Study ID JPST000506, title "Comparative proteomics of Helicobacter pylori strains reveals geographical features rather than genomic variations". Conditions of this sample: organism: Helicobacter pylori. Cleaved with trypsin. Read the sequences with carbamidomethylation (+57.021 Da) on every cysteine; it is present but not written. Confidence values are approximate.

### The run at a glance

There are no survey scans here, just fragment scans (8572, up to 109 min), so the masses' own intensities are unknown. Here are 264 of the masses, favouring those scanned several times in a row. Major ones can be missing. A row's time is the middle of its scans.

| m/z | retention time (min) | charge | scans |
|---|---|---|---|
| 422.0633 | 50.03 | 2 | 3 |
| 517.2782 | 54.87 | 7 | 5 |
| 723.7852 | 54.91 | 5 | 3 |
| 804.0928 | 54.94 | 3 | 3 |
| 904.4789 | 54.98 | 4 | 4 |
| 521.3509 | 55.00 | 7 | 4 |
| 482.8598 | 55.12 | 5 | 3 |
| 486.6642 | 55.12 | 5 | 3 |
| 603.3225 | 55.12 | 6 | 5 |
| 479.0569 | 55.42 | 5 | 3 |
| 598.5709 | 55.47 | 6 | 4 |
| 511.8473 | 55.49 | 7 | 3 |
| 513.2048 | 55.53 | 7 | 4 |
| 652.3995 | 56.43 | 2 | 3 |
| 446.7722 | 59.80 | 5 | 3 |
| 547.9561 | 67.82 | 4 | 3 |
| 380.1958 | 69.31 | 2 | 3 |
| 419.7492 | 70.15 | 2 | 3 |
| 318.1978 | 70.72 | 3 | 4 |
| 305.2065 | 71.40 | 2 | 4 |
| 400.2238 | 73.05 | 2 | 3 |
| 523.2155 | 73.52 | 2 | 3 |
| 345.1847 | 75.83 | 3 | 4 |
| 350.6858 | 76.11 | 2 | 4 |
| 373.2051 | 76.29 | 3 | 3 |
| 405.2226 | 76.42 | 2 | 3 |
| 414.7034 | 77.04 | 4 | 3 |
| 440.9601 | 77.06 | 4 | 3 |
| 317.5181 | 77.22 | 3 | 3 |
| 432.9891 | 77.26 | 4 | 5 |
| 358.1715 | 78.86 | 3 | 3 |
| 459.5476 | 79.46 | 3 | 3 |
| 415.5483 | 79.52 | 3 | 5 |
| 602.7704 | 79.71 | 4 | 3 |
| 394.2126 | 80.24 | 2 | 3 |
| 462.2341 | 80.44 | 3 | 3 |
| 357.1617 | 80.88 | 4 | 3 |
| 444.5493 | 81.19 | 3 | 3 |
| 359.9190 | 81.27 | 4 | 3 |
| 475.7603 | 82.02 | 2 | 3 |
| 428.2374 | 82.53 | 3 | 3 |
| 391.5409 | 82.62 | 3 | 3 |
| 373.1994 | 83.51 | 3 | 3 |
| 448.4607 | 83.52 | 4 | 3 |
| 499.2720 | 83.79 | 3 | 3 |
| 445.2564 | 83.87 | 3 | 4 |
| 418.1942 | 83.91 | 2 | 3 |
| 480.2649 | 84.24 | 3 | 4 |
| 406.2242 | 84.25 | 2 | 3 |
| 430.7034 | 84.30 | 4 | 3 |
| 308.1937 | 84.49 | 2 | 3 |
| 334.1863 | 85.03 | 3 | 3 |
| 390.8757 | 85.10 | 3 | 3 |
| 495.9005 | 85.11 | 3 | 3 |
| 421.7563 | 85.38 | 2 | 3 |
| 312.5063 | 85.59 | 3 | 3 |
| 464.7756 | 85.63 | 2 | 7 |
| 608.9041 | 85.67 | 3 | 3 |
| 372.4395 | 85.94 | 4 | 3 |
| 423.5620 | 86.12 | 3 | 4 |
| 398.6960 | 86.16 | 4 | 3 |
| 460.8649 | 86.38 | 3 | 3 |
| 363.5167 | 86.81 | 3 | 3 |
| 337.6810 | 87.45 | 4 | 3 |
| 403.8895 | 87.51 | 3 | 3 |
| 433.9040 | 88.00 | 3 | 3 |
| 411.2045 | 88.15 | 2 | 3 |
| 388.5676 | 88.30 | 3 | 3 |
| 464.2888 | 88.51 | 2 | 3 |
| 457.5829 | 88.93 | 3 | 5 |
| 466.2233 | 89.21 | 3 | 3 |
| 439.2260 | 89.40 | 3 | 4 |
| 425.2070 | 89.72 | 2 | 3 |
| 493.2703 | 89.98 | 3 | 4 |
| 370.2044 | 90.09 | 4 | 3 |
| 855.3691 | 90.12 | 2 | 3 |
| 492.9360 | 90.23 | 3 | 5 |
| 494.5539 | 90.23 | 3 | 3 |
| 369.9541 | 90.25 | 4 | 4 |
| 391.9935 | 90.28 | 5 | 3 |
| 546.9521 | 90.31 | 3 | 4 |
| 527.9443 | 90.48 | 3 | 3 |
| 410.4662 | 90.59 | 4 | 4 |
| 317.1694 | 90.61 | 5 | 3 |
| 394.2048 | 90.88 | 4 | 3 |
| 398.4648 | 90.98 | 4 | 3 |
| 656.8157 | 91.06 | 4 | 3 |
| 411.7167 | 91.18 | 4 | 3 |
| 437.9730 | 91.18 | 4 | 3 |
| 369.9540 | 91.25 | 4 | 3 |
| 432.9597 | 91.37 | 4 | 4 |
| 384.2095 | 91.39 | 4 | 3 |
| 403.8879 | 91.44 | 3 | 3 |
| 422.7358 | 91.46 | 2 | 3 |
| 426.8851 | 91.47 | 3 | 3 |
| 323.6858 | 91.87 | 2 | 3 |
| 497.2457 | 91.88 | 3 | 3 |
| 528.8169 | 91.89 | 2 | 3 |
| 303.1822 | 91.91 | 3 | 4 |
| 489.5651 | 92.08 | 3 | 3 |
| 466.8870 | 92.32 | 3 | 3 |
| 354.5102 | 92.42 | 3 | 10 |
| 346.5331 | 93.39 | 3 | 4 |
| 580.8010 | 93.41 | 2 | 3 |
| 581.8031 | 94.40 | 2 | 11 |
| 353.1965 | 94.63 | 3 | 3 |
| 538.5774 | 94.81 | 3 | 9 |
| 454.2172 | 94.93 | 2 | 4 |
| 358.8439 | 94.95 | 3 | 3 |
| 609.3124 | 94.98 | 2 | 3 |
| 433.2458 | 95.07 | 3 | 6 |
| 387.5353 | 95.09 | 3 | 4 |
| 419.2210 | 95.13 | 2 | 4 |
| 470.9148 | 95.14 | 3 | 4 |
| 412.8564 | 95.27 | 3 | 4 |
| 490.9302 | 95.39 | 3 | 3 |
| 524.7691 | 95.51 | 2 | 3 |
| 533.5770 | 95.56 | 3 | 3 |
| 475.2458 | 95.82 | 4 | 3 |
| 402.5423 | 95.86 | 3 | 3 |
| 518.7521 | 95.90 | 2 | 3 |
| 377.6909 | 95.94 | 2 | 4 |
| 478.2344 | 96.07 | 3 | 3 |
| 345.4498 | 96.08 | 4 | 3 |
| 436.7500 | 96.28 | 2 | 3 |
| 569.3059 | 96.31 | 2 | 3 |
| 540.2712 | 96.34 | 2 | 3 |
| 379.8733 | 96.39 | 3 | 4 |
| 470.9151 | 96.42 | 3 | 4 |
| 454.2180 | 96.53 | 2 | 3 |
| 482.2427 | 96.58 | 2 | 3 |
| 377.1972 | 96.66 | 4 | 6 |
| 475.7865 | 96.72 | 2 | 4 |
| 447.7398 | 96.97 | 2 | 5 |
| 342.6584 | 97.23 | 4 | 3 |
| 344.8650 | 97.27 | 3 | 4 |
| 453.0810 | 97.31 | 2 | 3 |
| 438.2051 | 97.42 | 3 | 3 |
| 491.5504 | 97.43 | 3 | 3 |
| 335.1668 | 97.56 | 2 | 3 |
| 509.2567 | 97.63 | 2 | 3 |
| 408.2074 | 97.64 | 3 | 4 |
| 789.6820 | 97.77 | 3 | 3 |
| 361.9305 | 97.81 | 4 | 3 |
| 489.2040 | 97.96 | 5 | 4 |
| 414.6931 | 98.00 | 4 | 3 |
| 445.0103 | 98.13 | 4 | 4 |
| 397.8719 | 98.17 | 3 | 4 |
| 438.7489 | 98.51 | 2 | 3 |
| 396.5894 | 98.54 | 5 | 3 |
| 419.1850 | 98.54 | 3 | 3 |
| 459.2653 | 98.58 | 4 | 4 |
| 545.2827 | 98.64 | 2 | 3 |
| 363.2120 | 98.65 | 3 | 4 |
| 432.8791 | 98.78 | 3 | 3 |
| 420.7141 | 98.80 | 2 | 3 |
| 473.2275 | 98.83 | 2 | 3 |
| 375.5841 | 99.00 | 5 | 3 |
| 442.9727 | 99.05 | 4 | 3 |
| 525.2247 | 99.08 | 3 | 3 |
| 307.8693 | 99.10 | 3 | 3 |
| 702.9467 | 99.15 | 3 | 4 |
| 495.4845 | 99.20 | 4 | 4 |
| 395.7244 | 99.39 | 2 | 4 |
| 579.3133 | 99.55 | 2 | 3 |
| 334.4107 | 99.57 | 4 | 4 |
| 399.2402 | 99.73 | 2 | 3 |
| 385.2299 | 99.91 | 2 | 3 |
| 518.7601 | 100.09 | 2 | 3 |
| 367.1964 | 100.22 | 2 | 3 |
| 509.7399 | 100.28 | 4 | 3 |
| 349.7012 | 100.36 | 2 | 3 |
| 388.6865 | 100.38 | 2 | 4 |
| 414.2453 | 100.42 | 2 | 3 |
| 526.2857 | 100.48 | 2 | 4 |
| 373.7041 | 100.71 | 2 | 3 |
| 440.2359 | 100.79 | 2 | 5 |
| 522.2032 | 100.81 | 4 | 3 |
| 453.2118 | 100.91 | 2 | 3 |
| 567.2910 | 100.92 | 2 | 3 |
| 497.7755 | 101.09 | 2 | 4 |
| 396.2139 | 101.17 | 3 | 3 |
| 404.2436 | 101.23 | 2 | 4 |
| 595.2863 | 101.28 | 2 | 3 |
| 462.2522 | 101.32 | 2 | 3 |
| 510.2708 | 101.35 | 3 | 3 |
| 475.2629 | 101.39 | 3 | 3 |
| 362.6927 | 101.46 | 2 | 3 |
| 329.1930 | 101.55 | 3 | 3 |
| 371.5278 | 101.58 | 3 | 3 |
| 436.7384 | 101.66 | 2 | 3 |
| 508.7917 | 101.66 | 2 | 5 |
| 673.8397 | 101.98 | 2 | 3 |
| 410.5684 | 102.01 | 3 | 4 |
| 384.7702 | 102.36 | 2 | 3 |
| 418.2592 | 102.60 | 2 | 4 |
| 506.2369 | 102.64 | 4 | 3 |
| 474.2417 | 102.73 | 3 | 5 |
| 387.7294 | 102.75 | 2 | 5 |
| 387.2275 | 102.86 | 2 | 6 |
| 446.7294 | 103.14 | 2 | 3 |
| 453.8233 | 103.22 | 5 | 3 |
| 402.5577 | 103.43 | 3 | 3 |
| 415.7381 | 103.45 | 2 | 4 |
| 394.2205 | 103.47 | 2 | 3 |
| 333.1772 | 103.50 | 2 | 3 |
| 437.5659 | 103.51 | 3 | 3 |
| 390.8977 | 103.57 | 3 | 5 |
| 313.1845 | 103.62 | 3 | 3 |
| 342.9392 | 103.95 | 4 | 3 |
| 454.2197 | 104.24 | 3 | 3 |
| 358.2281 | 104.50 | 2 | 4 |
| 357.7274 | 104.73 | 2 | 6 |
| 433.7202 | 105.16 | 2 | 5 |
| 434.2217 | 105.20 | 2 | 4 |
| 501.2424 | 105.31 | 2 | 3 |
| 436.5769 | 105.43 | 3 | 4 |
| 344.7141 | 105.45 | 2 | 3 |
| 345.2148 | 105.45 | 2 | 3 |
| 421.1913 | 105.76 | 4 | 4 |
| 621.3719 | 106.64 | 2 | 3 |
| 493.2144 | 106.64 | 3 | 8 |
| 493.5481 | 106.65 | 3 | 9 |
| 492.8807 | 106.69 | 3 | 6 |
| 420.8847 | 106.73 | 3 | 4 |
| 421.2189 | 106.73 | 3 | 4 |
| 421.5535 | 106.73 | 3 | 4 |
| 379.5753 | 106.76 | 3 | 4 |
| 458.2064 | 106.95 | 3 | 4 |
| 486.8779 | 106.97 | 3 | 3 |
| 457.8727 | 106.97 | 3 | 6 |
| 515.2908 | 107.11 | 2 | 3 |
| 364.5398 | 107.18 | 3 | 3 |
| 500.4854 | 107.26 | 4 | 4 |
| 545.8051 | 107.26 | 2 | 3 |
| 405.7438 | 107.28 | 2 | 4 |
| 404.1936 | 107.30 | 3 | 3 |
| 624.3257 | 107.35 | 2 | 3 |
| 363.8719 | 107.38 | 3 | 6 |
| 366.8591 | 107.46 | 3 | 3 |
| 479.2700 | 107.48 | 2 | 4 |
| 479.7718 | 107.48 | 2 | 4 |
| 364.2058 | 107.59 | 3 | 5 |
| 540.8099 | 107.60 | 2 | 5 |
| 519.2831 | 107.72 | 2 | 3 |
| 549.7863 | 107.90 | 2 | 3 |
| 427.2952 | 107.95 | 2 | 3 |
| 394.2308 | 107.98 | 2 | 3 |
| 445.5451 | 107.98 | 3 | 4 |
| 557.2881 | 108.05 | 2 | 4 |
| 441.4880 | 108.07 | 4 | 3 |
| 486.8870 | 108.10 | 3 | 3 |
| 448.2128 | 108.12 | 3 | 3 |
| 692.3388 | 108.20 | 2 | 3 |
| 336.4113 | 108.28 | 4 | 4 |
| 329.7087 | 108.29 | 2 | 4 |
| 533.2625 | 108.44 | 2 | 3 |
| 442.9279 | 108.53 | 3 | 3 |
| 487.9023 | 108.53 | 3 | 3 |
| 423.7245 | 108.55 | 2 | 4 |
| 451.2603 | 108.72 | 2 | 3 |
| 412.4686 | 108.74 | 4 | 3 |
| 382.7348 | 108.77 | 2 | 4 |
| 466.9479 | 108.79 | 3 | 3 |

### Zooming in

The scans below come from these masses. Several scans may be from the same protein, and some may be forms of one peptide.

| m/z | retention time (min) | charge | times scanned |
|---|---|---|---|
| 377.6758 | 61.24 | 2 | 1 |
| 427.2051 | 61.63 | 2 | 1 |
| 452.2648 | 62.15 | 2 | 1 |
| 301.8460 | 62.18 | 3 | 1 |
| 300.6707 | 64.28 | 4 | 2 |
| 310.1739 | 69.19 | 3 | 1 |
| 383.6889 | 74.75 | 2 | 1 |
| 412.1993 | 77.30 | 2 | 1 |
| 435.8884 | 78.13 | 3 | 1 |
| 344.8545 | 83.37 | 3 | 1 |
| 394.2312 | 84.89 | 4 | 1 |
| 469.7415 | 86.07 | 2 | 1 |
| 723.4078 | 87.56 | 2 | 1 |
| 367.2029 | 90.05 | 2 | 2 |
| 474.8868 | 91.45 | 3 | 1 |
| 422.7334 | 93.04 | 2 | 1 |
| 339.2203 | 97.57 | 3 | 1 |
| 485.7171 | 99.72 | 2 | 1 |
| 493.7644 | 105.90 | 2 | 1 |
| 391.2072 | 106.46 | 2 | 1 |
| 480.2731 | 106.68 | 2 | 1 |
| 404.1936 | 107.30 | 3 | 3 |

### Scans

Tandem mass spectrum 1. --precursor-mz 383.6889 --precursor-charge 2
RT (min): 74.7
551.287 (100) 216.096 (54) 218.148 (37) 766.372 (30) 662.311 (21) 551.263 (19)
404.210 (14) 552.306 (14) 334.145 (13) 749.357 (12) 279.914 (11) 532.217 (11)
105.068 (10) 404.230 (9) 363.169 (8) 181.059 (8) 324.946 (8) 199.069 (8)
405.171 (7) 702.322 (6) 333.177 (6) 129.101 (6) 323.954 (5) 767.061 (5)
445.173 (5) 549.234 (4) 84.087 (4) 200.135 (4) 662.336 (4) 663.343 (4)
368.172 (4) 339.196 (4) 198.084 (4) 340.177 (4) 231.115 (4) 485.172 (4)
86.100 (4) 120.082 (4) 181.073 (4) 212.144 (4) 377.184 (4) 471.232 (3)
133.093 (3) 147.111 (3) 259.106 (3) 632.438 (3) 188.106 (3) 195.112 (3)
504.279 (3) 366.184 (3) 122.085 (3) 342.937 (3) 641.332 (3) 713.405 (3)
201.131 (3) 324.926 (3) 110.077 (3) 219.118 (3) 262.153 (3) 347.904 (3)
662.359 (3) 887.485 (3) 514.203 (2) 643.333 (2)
Match: SQFADAK
Confidence in the match: 99%
Close rivals: n/a
Ion assignments: y5 (551.287), b2 (216.096), y2 (218.148), precursor (766.372), y6-17 (662.311), y4 (404.210), b3 (363.169), b2-17 (199.069), y3 (333.177), y1-18 (129.101), b5 (549.234), b2-18 (198.084), y6^2 (340.177), imm(F) (120.082), y1 (147.111), a2 (188.106)

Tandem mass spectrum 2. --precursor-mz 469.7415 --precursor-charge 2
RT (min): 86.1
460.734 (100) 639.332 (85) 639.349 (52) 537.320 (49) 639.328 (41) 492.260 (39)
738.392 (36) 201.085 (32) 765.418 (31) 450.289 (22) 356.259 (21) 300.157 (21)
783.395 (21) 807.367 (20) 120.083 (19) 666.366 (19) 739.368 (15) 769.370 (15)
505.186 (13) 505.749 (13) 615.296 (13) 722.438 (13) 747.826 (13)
Match: EAVFGCKK
Confidence in the match: 90%
Close rivals: n/a
Ion assignments: precursor-18^2 (460.734), y5 (639.328), y4 (492.260), y6 (738.392), b2 (201.085), b3 (300.157), imm(F) (120.083)

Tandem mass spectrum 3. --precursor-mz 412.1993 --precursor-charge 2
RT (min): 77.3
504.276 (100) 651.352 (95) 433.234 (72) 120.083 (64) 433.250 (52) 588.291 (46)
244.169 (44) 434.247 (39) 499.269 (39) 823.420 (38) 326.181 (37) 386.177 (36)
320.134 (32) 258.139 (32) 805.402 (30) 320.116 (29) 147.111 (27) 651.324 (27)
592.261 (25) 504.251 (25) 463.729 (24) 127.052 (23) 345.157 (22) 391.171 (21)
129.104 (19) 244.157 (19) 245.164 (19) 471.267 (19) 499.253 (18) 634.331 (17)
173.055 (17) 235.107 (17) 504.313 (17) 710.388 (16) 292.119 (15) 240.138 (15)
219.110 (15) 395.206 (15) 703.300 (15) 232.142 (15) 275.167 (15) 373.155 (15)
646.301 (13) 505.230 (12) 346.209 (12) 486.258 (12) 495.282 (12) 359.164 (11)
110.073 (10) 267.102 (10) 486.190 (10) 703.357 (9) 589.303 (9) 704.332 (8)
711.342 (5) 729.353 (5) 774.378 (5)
Match: GDFASAQK
Confidence in the match: 99%
Close rivals: n/a
Ion assignments: y5 (504.276), y6 (651.352), y4 (433.234), imm(F) (120.083), y6^2 (326.181), y1 (147.111), y6-17 (634.331), b2 (173.055), y2 (275.167), b4-18 (373.155), y3 (346.209), y5-18 (486.258)

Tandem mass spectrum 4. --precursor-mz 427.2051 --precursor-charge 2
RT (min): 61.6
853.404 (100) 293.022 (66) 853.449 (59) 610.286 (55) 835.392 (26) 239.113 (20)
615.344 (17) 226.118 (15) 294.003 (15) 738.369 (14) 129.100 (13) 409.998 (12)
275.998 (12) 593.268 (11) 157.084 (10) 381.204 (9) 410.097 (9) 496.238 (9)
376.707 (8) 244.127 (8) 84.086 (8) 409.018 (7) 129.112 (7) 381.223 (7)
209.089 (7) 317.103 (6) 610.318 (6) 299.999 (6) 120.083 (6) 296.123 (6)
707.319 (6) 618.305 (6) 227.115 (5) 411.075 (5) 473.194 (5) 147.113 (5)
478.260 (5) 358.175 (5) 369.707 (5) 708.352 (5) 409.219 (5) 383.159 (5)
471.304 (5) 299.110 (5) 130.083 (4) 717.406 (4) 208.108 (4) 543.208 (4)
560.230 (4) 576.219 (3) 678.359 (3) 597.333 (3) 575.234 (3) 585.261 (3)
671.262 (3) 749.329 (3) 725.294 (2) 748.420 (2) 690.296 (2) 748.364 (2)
Match: DKNDSFK
Confidence in the match: 98%
Close rivals: n/a
Ion assignments: precursor (853.404), y5 (610.286), b2-18 (226.118), y6 (738.369), y1-18 (129.100), y5-17 (593.268), y4 (496.238), b2 (244.127), imm(F) (120.083), b4 (473.194), y1 (147.113), b3 (358.175), b5-17 (543.208), b5 (560.230)

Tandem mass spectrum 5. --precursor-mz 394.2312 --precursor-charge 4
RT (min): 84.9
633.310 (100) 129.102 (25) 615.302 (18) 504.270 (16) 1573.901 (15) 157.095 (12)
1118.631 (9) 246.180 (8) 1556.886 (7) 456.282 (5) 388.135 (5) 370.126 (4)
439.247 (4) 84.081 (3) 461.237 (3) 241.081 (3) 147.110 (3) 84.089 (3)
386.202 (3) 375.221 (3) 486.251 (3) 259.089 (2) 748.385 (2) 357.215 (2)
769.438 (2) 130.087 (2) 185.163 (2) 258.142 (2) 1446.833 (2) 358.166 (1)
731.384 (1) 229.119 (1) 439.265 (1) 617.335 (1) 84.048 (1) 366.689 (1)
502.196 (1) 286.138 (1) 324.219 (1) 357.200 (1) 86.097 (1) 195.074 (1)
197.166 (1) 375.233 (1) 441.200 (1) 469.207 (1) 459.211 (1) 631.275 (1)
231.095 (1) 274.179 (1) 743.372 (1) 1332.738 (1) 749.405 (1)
Match: KLVDNKKPFTQQK
Confidence in the match: 99%
Close rivals: n/a
Ion assignments: y1-18 (129.102), y4 (504.270), precursor (1573.901), y9 (1118.631), b4 (456.282), b4-17 (439.247), imm(K-17) (84.081), y1 (147.110), y3-17 (386.202), y6 (748.385), y1-17 (130.087), y2-17 (258.142), y6-17 (731.384), y10^2 (617.335), imm(L/I) (86.097), y11 (1332.738)

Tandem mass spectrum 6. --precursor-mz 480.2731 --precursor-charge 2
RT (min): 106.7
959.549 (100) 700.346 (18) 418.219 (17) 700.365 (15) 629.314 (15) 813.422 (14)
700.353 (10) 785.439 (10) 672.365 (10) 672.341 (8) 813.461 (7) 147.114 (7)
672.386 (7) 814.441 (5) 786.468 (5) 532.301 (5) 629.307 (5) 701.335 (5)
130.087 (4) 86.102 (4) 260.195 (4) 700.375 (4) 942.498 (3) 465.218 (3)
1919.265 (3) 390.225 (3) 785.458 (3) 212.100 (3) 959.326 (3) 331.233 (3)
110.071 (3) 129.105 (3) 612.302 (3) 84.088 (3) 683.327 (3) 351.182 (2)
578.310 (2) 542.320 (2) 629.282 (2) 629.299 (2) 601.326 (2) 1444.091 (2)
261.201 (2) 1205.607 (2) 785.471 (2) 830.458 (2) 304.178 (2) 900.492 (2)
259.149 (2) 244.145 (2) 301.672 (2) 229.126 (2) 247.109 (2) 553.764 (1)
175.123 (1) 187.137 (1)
Match: RFNPNAIK
Confidence in the match: 98%
Close rivals: n/a
Ion assignments: b3 (418.219), b5 (629.314), b7 (813.422), b6 (700.353), a7 (785.439), y1 (147.114), y1-17 (130.087), y2 (260.195), a3 (390.225), y3 (331.233), b6-17 (683.327), y5 (542.320), b2 (304.178)

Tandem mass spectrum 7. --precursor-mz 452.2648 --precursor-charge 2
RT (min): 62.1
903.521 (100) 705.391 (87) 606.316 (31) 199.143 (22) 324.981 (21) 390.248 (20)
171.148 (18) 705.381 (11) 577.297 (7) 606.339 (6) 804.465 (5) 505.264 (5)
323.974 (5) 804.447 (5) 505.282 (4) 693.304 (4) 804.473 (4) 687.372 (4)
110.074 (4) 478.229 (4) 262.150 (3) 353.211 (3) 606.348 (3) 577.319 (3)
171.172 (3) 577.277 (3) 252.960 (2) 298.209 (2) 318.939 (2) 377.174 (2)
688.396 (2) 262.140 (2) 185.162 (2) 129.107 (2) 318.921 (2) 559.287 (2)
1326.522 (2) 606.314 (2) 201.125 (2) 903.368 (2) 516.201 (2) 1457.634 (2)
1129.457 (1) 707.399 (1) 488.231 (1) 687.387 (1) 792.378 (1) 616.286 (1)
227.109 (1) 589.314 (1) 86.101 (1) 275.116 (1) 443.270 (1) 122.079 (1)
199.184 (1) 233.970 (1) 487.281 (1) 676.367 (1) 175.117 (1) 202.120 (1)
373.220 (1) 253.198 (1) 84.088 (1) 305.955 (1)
Match: VVVTDSRK
Confidence in the match: 99%
Close rivals: n/a
Ion assignments: precursor (903.521), y6 (705.391), y5 (606.316), b2 (199.143), y3 (390.248), a2 (171.148), y7 (804.465), y4 (505.264), y6-18 (687.372), b3 (298.209), precursor-18^2 (443.270), y3-17 (373.220)

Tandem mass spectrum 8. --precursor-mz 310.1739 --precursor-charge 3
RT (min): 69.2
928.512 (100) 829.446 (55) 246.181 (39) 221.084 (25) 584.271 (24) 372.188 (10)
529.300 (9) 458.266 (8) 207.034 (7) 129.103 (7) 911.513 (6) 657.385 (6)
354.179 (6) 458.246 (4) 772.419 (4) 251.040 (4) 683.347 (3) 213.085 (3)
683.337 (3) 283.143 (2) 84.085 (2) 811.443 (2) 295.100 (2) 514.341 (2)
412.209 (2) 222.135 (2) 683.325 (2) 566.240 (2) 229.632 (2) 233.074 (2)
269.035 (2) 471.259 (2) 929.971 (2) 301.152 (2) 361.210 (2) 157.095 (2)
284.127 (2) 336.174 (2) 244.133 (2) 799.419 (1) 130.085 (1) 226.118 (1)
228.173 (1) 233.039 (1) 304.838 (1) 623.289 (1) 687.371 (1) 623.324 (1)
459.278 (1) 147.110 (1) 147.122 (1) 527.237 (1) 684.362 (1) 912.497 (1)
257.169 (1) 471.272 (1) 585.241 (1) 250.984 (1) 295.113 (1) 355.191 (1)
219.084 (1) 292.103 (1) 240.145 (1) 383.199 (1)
Match: VGDKAPDVK
Confidence in the match: 99%
Close rivals: n/a
Ion assignments: precursor (928.512), y8 (829.446), y2 (246.181), internal-GDKA (372.188), y5 (529.300), y4 (458.266), a2 (129.103), y6 (657.385), y7 (772.419), b7 (683.337), y8-18 (811.443), y4^2 (229.632), b5 (471.259), internal-GDK (301.152), y3 (361.210), b2 (157.095), internal-APD (284.127), a3 (244.133), y1-17 (130.085), y2-18 (228.173), y1 (147.110), b4-17 (383.199)

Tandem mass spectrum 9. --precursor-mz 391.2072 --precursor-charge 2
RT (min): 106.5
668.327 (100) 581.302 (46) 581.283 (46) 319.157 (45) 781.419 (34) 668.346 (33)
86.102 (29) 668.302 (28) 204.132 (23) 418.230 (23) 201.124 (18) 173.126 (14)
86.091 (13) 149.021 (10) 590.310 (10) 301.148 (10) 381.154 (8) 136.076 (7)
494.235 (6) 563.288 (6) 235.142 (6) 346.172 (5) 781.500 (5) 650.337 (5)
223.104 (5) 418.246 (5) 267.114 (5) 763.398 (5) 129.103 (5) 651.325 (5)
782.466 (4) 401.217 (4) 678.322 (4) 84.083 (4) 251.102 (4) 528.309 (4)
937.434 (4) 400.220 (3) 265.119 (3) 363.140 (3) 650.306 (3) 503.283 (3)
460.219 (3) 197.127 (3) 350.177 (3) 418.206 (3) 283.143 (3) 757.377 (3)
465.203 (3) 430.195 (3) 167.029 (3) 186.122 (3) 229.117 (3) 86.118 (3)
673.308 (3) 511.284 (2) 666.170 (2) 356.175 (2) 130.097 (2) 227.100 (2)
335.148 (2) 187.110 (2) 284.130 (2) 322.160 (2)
Match: ISYVN[Deamidated]GK
Confidence in the match: 99%
Close rivals: n/a
Ion assignments: y6 (668.327), y5 (581.302), y3 (319.157), y2 (204.132), y4 (418.230), b2 (201.124), a2 (173.126), y3-18 (301.148), imm(Y) (136.076), b3-18 (346.172), y1-18 (129.103), internal-SY (251.102), y4-18 (400.220), y6-18 (650.306), y2-18 (186.122), y2-17 (187.110)

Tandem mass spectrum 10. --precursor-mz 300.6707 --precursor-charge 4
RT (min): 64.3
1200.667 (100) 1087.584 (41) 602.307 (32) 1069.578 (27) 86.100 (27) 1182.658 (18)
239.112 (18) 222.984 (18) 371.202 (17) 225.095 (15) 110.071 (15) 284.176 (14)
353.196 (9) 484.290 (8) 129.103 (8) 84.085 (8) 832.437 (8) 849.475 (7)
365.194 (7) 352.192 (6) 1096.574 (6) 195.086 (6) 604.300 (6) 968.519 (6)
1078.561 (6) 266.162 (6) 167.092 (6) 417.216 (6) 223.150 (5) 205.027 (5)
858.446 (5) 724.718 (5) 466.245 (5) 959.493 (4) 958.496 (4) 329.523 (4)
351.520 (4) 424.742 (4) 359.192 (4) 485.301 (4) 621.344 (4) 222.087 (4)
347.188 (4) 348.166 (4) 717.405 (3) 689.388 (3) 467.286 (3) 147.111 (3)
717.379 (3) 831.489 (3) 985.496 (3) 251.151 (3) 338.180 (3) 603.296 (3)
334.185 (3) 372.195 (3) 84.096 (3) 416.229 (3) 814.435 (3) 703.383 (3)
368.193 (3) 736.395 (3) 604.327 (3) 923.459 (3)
Match: LTHINHISHK
Confidence in the match: 99%
Close rivals: n/a
Ion assignments: y3 (371.202), imm(H) (110.071), y2 (284.176), y3-18 (353.196), y4 (484.290), y1-18 (129.103), b3 (352.192), y8-17 (968.519), y2-18 (266.162), y7^2 (424.742), y6-18^2 (359.192), y5 (621.344), y1 (147.111), y6-18 (717.379), b3-18 (334.185), y7-17^2 (416.229), y6^2 (368.193), y5-17 (604.327)

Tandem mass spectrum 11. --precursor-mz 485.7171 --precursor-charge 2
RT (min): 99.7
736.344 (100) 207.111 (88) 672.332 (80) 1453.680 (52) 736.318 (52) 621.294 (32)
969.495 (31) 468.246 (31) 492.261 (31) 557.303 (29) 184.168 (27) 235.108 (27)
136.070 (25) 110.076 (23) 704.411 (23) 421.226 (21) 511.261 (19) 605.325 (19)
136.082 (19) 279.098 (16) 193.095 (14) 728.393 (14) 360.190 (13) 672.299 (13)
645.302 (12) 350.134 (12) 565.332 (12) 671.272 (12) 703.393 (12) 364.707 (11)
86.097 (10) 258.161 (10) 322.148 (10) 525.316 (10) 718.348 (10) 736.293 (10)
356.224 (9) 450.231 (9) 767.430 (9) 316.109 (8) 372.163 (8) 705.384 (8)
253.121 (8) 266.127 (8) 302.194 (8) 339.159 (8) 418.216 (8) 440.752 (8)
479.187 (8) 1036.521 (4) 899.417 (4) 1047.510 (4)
Match: AYDEAVM[Oxidation]R
Confidence in the match: 99%
Close rivals: n/a
Ion assignments: a2 (207.111), y6-64 (672.332), y6 (736.318), y5 (621.294), y4 (492.261), y5-64 (557.303), b2 (235.108), y3 (421.226), b3 (350.134)

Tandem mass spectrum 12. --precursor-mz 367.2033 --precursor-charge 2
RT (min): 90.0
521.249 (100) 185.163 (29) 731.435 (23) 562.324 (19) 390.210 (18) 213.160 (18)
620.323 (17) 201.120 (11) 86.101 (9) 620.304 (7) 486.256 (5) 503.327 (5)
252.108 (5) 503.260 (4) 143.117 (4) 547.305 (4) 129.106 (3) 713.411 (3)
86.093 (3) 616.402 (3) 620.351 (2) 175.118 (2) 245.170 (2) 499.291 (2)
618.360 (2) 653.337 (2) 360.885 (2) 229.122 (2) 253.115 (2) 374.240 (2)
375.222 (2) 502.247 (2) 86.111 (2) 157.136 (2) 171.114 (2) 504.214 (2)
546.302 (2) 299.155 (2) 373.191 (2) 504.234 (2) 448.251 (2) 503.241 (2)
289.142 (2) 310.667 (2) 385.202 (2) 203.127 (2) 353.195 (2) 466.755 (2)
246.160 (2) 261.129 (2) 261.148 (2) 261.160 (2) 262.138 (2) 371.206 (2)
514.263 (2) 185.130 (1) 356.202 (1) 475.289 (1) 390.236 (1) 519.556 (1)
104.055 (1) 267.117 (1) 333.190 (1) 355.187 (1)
Match: IVMGSAR
Confidence in the match: 99%
Close rivals: n/a
Ion assignments: y5 (521.249), a2 (185.163), y4 (390.210), b2 (213.160), y6 (620.323), y1 (175.118), y5-17 (504.214), y5-18 (503.241), y6^2 (310.667), y2 (246.160), y5^2 (261.129), imm(M) (104.055), y3 (333.190)

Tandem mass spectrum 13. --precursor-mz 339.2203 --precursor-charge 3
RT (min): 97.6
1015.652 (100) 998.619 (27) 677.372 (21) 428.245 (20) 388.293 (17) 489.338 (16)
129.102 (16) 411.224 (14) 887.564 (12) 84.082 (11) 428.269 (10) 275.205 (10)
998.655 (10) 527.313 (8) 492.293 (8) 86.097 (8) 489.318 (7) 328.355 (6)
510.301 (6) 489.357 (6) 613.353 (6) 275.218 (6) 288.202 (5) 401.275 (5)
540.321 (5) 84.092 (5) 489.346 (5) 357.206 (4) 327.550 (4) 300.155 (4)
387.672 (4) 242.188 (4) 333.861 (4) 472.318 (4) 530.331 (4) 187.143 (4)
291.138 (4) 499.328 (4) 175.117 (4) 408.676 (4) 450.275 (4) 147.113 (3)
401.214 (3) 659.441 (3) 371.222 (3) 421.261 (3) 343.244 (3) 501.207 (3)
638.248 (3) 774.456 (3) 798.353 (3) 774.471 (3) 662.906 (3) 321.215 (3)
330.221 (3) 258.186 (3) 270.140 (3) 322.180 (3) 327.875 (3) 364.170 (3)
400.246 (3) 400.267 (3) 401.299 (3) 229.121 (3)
Match: KLDAVTLKK
Confidence in the match: 99%
Close rivals: n/a
Ion assignments: precursor (1015.652), b4 (428.245), y3 (388.293), y4 (489.338), y1-18 (129.102), b4-17 (411.224), y8 (887.564), y2 (275.205), b5 (527.313), imm(L/I) (86.097), b5-17 (510.301), internal-LDA (300.155), b2 (242.188), y4-17 (472.318), y1 (147.113), y6 (659.441), b7^2 (371.222), y7 (774.471), y6-18^2 (321.215), y6^2 (330.221), y2-17 (258.186)

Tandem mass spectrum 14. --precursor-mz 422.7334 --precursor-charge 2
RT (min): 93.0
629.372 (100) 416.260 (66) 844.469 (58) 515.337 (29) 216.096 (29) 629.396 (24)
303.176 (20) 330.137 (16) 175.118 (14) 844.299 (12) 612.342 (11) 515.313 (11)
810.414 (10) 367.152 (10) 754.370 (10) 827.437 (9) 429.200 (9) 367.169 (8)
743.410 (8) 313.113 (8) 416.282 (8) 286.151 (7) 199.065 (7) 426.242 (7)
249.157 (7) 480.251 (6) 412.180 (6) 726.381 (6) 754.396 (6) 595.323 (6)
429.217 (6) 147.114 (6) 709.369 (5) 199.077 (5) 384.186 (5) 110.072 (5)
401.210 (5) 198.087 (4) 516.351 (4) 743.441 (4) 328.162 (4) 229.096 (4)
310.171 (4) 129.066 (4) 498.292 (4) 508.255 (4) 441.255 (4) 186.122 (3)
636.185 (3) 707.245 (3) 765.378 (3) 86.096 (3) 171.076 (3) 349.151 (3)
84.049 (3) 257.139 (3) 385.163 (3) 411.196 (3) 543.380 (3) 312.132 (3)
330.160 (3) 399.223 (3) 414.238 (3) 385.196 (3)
Match: TNNVLQR
Confidence in the match: 99%
Close rivals: n/a
Ion assignments: y5 (629.372), y3 (416.260), y4 (515.337), b2 (216.096), y2 (303.176), b3 (330.137), y1 (175.118), y5-17 (612.342), y6 (743.410), b3-17 (313.113), y2-17 (286.151), b4-17 (412.180), y6-17 (726.381), b2-18 (198.087), internal-NNV (328.162), imm(L/I) (86.096), b4-18 (411.196), b3-18 (312.132)

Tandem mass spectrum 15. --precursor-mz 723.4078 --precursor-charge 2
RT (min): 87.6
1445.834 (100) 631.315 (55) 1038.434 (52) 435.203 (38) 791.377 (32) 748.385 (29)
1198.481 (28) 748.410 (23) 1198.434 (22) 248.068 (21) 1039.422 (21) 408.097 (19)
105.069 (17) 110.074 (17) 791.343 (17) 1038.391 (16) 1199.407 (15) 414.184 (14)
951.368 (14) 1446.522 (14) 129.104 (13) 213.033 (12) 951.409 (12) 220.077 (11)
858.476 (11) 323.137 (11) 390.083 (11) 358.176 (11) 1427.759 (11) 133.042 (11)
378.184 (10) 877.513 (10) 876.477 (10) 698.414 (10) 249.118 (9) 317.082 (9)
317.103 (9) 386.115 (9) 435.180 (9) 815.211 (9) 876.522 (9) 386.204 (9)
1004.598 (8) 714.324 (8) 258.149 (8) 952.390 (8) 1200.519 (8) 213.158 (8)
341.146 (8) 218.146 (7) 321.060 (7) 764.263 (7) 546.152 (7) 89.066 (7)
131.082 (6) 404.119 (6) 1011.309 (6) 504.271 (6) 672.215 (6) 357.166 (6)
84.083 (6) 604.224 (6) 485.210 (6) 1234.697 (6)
Match: LVDNKKPFTQQK
Confidence in the match: 90%
Close rivals: n/a
Ion assignments: y6 (748.410), y7-18 (858.476), y7 (876.477), b6 (698.414), y3-17 (386.204), y8 (1004.598), y2-17 (258.149), b2 (213.158), y4 (504.271)

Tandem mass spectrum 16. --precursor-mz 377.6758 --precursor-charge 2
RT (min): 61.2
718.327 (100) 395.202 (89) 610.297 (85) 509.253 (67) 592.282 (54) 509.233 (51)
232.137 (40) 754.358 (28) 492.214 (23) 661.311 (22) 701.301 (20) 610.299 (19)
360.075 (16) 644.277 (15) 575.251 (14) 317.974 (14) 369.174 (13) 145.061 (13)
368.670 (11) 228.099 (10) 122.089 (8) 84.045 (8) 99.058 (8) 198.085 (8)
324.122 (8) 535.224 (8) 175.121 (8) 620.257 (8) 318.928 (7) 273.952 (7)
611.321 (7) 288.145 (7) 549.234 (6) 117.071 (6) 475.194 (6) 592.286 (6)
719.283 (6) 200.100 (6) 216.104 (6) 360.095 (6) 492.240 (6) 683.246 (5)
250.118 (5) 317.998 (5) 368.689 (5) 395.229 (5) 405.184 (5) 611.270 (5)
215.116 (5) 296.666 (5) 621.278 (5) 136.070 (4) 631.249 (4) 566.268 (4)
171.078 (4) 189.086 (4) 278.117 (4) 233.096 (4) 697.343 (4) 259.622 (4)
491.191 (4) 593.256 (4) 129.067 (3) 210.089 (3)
Match: GSTNYGR
Confidence in the match: 98%
Close rivals: n/a
Ion assignments: y3 (395.202), y5 (610.297), y4 (509.253), y5-18 (592.282), y2 (232.137), y4-17 (492.214), b2 (145.061), precursor-18^2 (368.670), b3-18 (228.099), y1 (175.121), internal-NY-28 (250.118), y2-17 (215.116), internal-ST-18 (171.078), internal-ST (189.086), internal-NY (278.117), y5-17 (593.256)

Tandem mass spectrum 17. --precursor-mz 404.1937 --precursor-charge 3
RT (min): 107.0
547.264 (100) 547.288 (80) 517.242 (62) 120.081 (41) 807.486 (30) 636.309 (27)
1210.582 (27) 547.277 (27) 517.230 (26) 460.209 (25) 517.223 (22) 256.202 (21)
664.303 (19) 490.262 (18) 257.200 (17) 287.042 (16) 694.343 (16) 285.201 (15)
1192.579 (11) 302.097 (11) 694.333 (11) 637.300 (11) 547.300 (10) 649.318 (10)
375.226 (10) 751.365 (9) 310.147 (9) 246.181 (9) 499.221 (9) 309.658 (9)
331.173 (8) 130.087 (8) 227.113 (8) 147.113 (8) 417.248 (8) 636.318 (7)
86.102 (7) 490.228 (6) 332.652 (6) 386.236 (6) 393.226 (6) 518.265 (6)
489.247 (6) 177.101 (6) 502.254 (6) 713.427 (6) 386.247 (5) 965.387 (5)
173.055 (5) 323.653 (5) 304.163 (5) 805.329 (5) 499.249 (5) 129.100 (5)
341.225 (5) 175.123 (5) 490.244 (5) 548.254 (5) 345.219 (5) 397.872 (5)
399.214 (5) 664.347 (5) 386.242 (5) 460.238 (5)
Match: SRSEGFGDEVK
Confidence in the match: 99%
Close rivals: n/a
Ion assignments: b5 (517.242), imm(F) (120.081), a6 (636.309), y5 (547.277), b4 (460.209), b6 (664.303), y6 (694.343), internal-GDE (302.097), y3 (375.226), y7 (751.365), y2 (246.181), b5-18 (499.221), b3 (331.173), y1-17 (130.087), b2-17 (227.113), y1 (147.113), b6^2 (332.652), b9 (965.387), b6-18^2 (323.653), y4 (490.244)

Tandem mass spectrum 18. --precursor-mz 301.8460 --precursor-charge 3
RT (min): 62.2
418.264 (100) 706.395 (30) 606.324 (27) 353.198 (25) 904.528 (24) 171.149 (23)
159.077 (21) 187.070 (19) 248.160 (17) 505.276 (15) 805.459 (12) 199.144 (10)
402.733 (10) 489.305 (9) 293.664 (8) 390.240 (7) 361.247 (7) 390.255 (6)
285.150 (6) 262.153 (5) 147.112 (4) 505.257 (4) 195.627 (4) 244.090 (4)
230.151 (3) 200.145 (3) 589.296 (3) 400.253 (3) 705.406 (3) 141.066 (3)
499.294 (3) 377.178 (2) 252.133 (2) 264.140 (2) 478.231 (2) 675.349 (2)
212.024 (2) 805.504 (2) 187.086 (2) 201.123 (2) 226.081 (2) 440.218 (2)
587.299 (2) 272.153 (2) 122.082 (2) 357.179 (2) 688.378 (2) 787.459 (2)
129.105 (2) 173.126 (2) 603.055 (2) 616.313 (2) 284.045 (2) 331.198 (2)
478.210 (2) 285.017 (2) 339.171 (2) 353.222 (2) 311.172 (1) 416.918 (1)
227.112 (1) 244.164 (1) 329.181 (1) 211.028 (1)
Same neutral mass as scan 7, in a different charge state and at about the same time. Shared peaks include scan 7's b2, y3, y4 and y5.
Match: VVVTDSRK
Confidence in the match: 99%
Close rivals: n/a
Ion assignments: y5 (606.324), y6^2 (353.198), a2 (171.149), y4 (505.276), b2 (199.144), y7^2 (402.733), y3 (390.240), y1 (147.112), y3^2 (195.627), b2 iso1 (200.145), y5-17 (589.296)

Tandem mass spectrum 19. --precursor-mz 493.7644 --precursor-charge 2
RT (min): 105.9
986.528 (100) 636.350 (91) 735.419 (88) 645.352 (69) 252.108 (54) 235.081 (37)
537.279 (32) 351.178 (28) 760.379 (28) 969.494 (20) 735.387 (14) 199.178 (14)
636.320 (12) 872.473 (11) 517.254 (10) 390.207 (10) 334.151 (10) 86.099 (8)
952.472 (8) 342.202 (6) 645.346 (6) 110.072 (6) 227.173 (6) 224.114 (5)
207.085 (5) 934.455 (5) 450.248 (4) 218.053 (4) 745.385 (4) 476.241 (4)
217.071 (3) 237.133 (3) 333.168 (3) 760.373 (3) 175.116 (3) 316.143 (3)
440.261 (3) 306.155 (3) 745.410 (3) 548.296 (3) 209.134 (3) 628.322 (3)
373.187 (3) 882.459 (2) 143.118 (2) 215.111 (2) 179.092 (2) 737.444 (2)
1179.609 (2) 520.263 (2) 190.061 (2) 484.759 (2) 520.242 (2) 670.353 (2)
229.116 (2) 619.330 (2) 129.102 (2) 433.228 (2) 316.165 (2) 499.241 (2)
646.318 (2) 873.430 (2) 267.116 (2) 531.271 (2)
Match: NHVVFGTGR
Confidence in the match: 90%
Close rivals: n/a
Ion assignments: y6 (636.350), y7 (735.419), b2 (252.108), b2-17 (235.081), y5 (537.279), b3 (351.178), b6-18 (636.320), y8 (872.473), y4 (390.207), b3-17 (334.151), imm(H) (110.072), a2 (224.114), b4 (450.248), internal-HV (237.133), b3-18 (333.168), y1 (175.116), y4-17 (373.187), y2-17 (215.111), precursor-18^2 (484.759), y5-17 (520.242), y6-17 (619.330), b4-17 (433.228), y3-17 (316.165)
Apparently also in the isolation window: ILDPNMRK, charge 2, m/z 493.77; its peaks: b2 (227.173), b3 (342.202), y4 (548.296), y5 (645.352), y6 (760.379)

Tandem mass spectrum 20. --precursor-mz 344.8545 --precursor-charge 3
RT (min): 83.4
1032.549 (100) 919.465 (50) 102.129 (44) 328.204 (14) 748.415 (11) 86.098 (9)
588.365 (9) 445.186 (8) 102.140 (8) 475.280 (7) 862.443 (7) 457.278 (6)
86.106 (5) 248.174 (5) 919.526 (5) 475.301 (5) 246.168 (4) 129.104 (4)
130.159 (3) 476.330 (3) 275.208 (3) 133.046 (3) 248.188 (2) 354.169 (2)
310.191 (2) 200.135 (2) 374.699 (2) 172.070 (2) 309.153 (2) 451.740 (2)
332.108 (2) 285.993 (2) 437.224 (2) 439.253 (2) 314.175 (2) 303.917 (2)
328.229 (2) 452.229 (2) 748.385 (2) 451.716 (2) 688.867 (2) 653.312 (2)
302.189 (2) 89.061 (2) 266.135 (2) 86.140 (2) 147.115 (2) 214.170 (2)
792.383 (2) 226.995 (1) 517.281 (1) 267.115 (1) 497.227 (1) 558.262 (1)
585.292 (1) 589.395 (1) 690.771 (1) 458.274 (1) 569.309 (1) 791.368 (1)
Match: LGNCLEAKK
Confidence in the match: 99%
Close rivals: n/a
Ion assignments: precursor (1032.549), y8 (919.465), y6 (748.415), imm(L/I) (86.098), y5 (588.365), b4 (445.186), y4 (475.280), y7 (862.443), y4-18 (457.278), y1-18 (129.104), y2 (275.208), y6^2 (374.699), y8-17^2 (451.716), y1 (147.115), b5 (558.262)

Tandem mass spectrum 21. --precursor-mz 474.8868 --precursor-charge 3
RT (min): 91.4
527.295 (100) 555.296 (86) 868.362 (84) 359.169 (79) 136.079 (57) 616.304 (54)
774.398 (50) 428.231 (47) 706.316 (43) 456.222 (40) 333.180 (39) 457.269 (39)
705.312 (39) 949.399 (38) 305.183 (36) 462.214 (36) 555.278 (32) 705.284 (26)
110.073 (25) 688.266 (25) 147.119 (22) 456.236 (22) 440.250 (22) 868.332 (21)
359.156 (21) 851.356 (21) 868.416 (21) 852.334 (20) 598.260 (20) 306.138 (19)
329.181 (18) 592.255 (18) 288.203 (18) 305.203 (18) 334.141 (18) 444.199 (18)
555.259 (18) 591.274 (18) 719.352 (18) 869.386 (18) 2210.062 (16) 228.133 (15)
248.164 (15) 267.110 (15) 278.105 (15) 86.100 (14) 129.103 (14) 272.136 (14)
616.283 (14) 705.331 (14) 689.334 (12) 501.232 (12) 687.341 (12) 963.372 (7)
Match: RDSPVYNEEGEK
Confidence in the match: 99%
Close rivals: n/a
Ion assignments: a5 (527.295), b5 (555.296), y7 (868.362), b3 (359.169), b4 (456.222), y3 (333.180), y6 (705.312), y4 (462.214), y6-17 (688.266), y7-17 (851.356), y1-18 (129.103), b2 (272.136)

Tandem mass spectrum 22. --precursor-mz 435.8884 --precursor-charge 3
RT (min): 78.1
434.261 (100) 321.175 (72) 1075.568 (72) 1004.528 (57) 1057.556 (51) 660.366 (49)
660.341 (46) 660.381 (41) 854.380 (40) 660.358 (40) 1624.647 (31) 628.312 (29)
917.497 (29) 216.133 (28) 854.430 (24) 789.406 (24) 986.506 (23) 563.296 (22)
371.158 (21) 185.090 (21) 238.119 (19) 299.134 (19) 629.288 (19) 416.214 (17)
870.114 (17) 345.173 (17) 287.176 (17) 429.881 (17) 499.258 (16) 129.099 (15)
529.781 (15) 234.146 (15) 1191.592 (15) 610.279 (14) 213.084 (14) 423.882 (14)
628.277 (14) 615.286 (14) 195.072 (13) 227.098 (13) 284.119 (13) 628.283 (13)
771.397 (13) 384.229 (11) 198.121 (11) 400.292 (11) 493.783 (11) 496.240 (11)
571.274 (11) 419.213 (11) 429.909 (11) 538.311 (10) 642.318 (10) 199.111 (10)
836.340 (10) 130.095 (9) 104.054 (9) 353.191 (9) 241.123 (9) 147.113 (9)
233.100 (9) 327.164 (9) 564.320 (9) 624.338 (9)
Match: ETASKEPEISSK
Confidence in the match: 99%
Close rivals: n/a
Ion assignments: y4 (434.261), y3 (321.175), y10 (1075.568), y9 (1004.528), y10-18 (1057.556), b8-18 (854.380), y6 (660.358), y8 (917.497), y2-18 (216.133), y7 (789.406), y9-18 (986.506), y5 (563.296), b4-18 (371.158), b6-17 (629.288), internal-ASKE (416.214), precursor-18^3 (429.881), b5-18 (499.258), y10-17^2 (529.781), y2 (234.146), b2-18 (213.084), y7-18 (771.397), b11-18^2 (571.274), y1 (147.113)

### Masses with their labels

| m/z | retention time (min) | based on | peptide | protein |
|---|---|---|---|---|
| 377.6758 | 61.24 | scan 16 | GSTNYGR | flaA |
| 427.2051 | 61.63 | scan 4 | DKNDSFK | a variant or close relative of gltA |
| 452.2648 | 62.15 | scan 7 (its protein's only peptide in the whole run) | VVVTDSRK | rpsP (rests on one peptide) |
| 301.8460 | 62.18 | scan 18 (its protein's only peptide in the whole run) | VVVTDSRK | rpsP (rests on one peptide) |
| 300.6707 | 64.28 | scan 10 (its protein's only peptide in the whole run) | LTHINHISHK | Competence protein (A0A024C9F8) (rests on one peptide) |
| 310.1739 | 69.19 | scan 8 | VGDKAPDVK | tpx |
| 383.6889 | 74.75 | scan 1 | SQFADAK | rplJ |
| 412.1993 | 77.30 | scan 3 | GDFASAQK | ATP-dependent nuclease subunit B (A0ABD7CC44) |
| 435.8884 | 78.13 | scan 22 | ETASKEPEISSK | Sodium:calcium antiporter (A0ABD7CBC3) |
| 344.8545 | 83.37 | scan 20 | LGNCLEAKK | ATP-dependent nuclease subunit B (A0ABD7CC44) |
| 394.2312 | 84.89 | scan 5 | KLVDNKKPFTQQK | Cag pathogenicity island protein (A0AAE7P4A1) |
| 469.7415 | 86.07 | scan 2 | EAVFGCKK | dnaJ |
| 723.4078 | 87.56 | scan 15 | LVDNKKPFTQQK | Cag pathogenicity island protein (A0AAE7P4A1) |
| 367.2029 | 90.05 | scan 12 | IVMGSAR | rplK |
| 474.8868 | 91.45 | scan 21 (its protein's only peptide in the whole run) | RDSPVYNEEGEK | Cobalt-zinc-cadmium resistance protein (A0A377RRZ7) (rests on one peptide) |
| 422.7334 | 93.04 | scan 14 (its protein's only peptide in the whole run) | TNNVLQR | Lipoprotein (A0A7K1NZE9) (rests on one peptide) |
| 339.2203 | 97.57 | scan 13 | KLDAVTLKK | Sodium:calcium antiporter (A0ABD7CBC3) |
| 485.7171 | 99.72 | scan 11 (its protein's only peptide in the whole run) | AYDEAVM[Oxidation]R | tenA (rests on one peptide) |
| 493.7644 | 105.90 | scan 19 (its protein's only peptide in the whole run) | NHVVFGTGR | NAD(P)-dependent oxidoreductase (A0ABD6QW26) (rests on one peptide) |
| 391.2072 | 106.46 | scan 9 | ISYVN[Deamidated]GK | gltA |
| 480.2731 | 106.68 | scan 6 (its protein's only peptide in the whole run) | RFNPNAIK | Cell division protein FstI (A0A1Q9JAI1) (rests on one peptide) |
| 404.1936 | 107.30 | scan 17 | SRSEGFGDEVK | gatA |

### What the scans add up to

- Scans 3 and 20: 2 peptides of ATP-dependent nuclease subunit B (HGK51_01415, A0ABD7CC44). These scans cover residues 42-49 and 394-402 of its 430 residues.
- Scans 4 and 9: 2 peptides of Citrate synthase (gltA, P56062) or of its close relatives.
- Scans 5 and 15: 2 peptides of Cag pathogenicity island protein (HG562_04275, A0AAE7P4A1). These scans cover residues 93-105 of its 1847 residues.
- Scans 13 and 22: 2 peptides of Sodium:calcium antiporter (HGK51_00605, A0ABD7CBC3). These scans cover residues 174-182 and 238-249 of its 289 residues.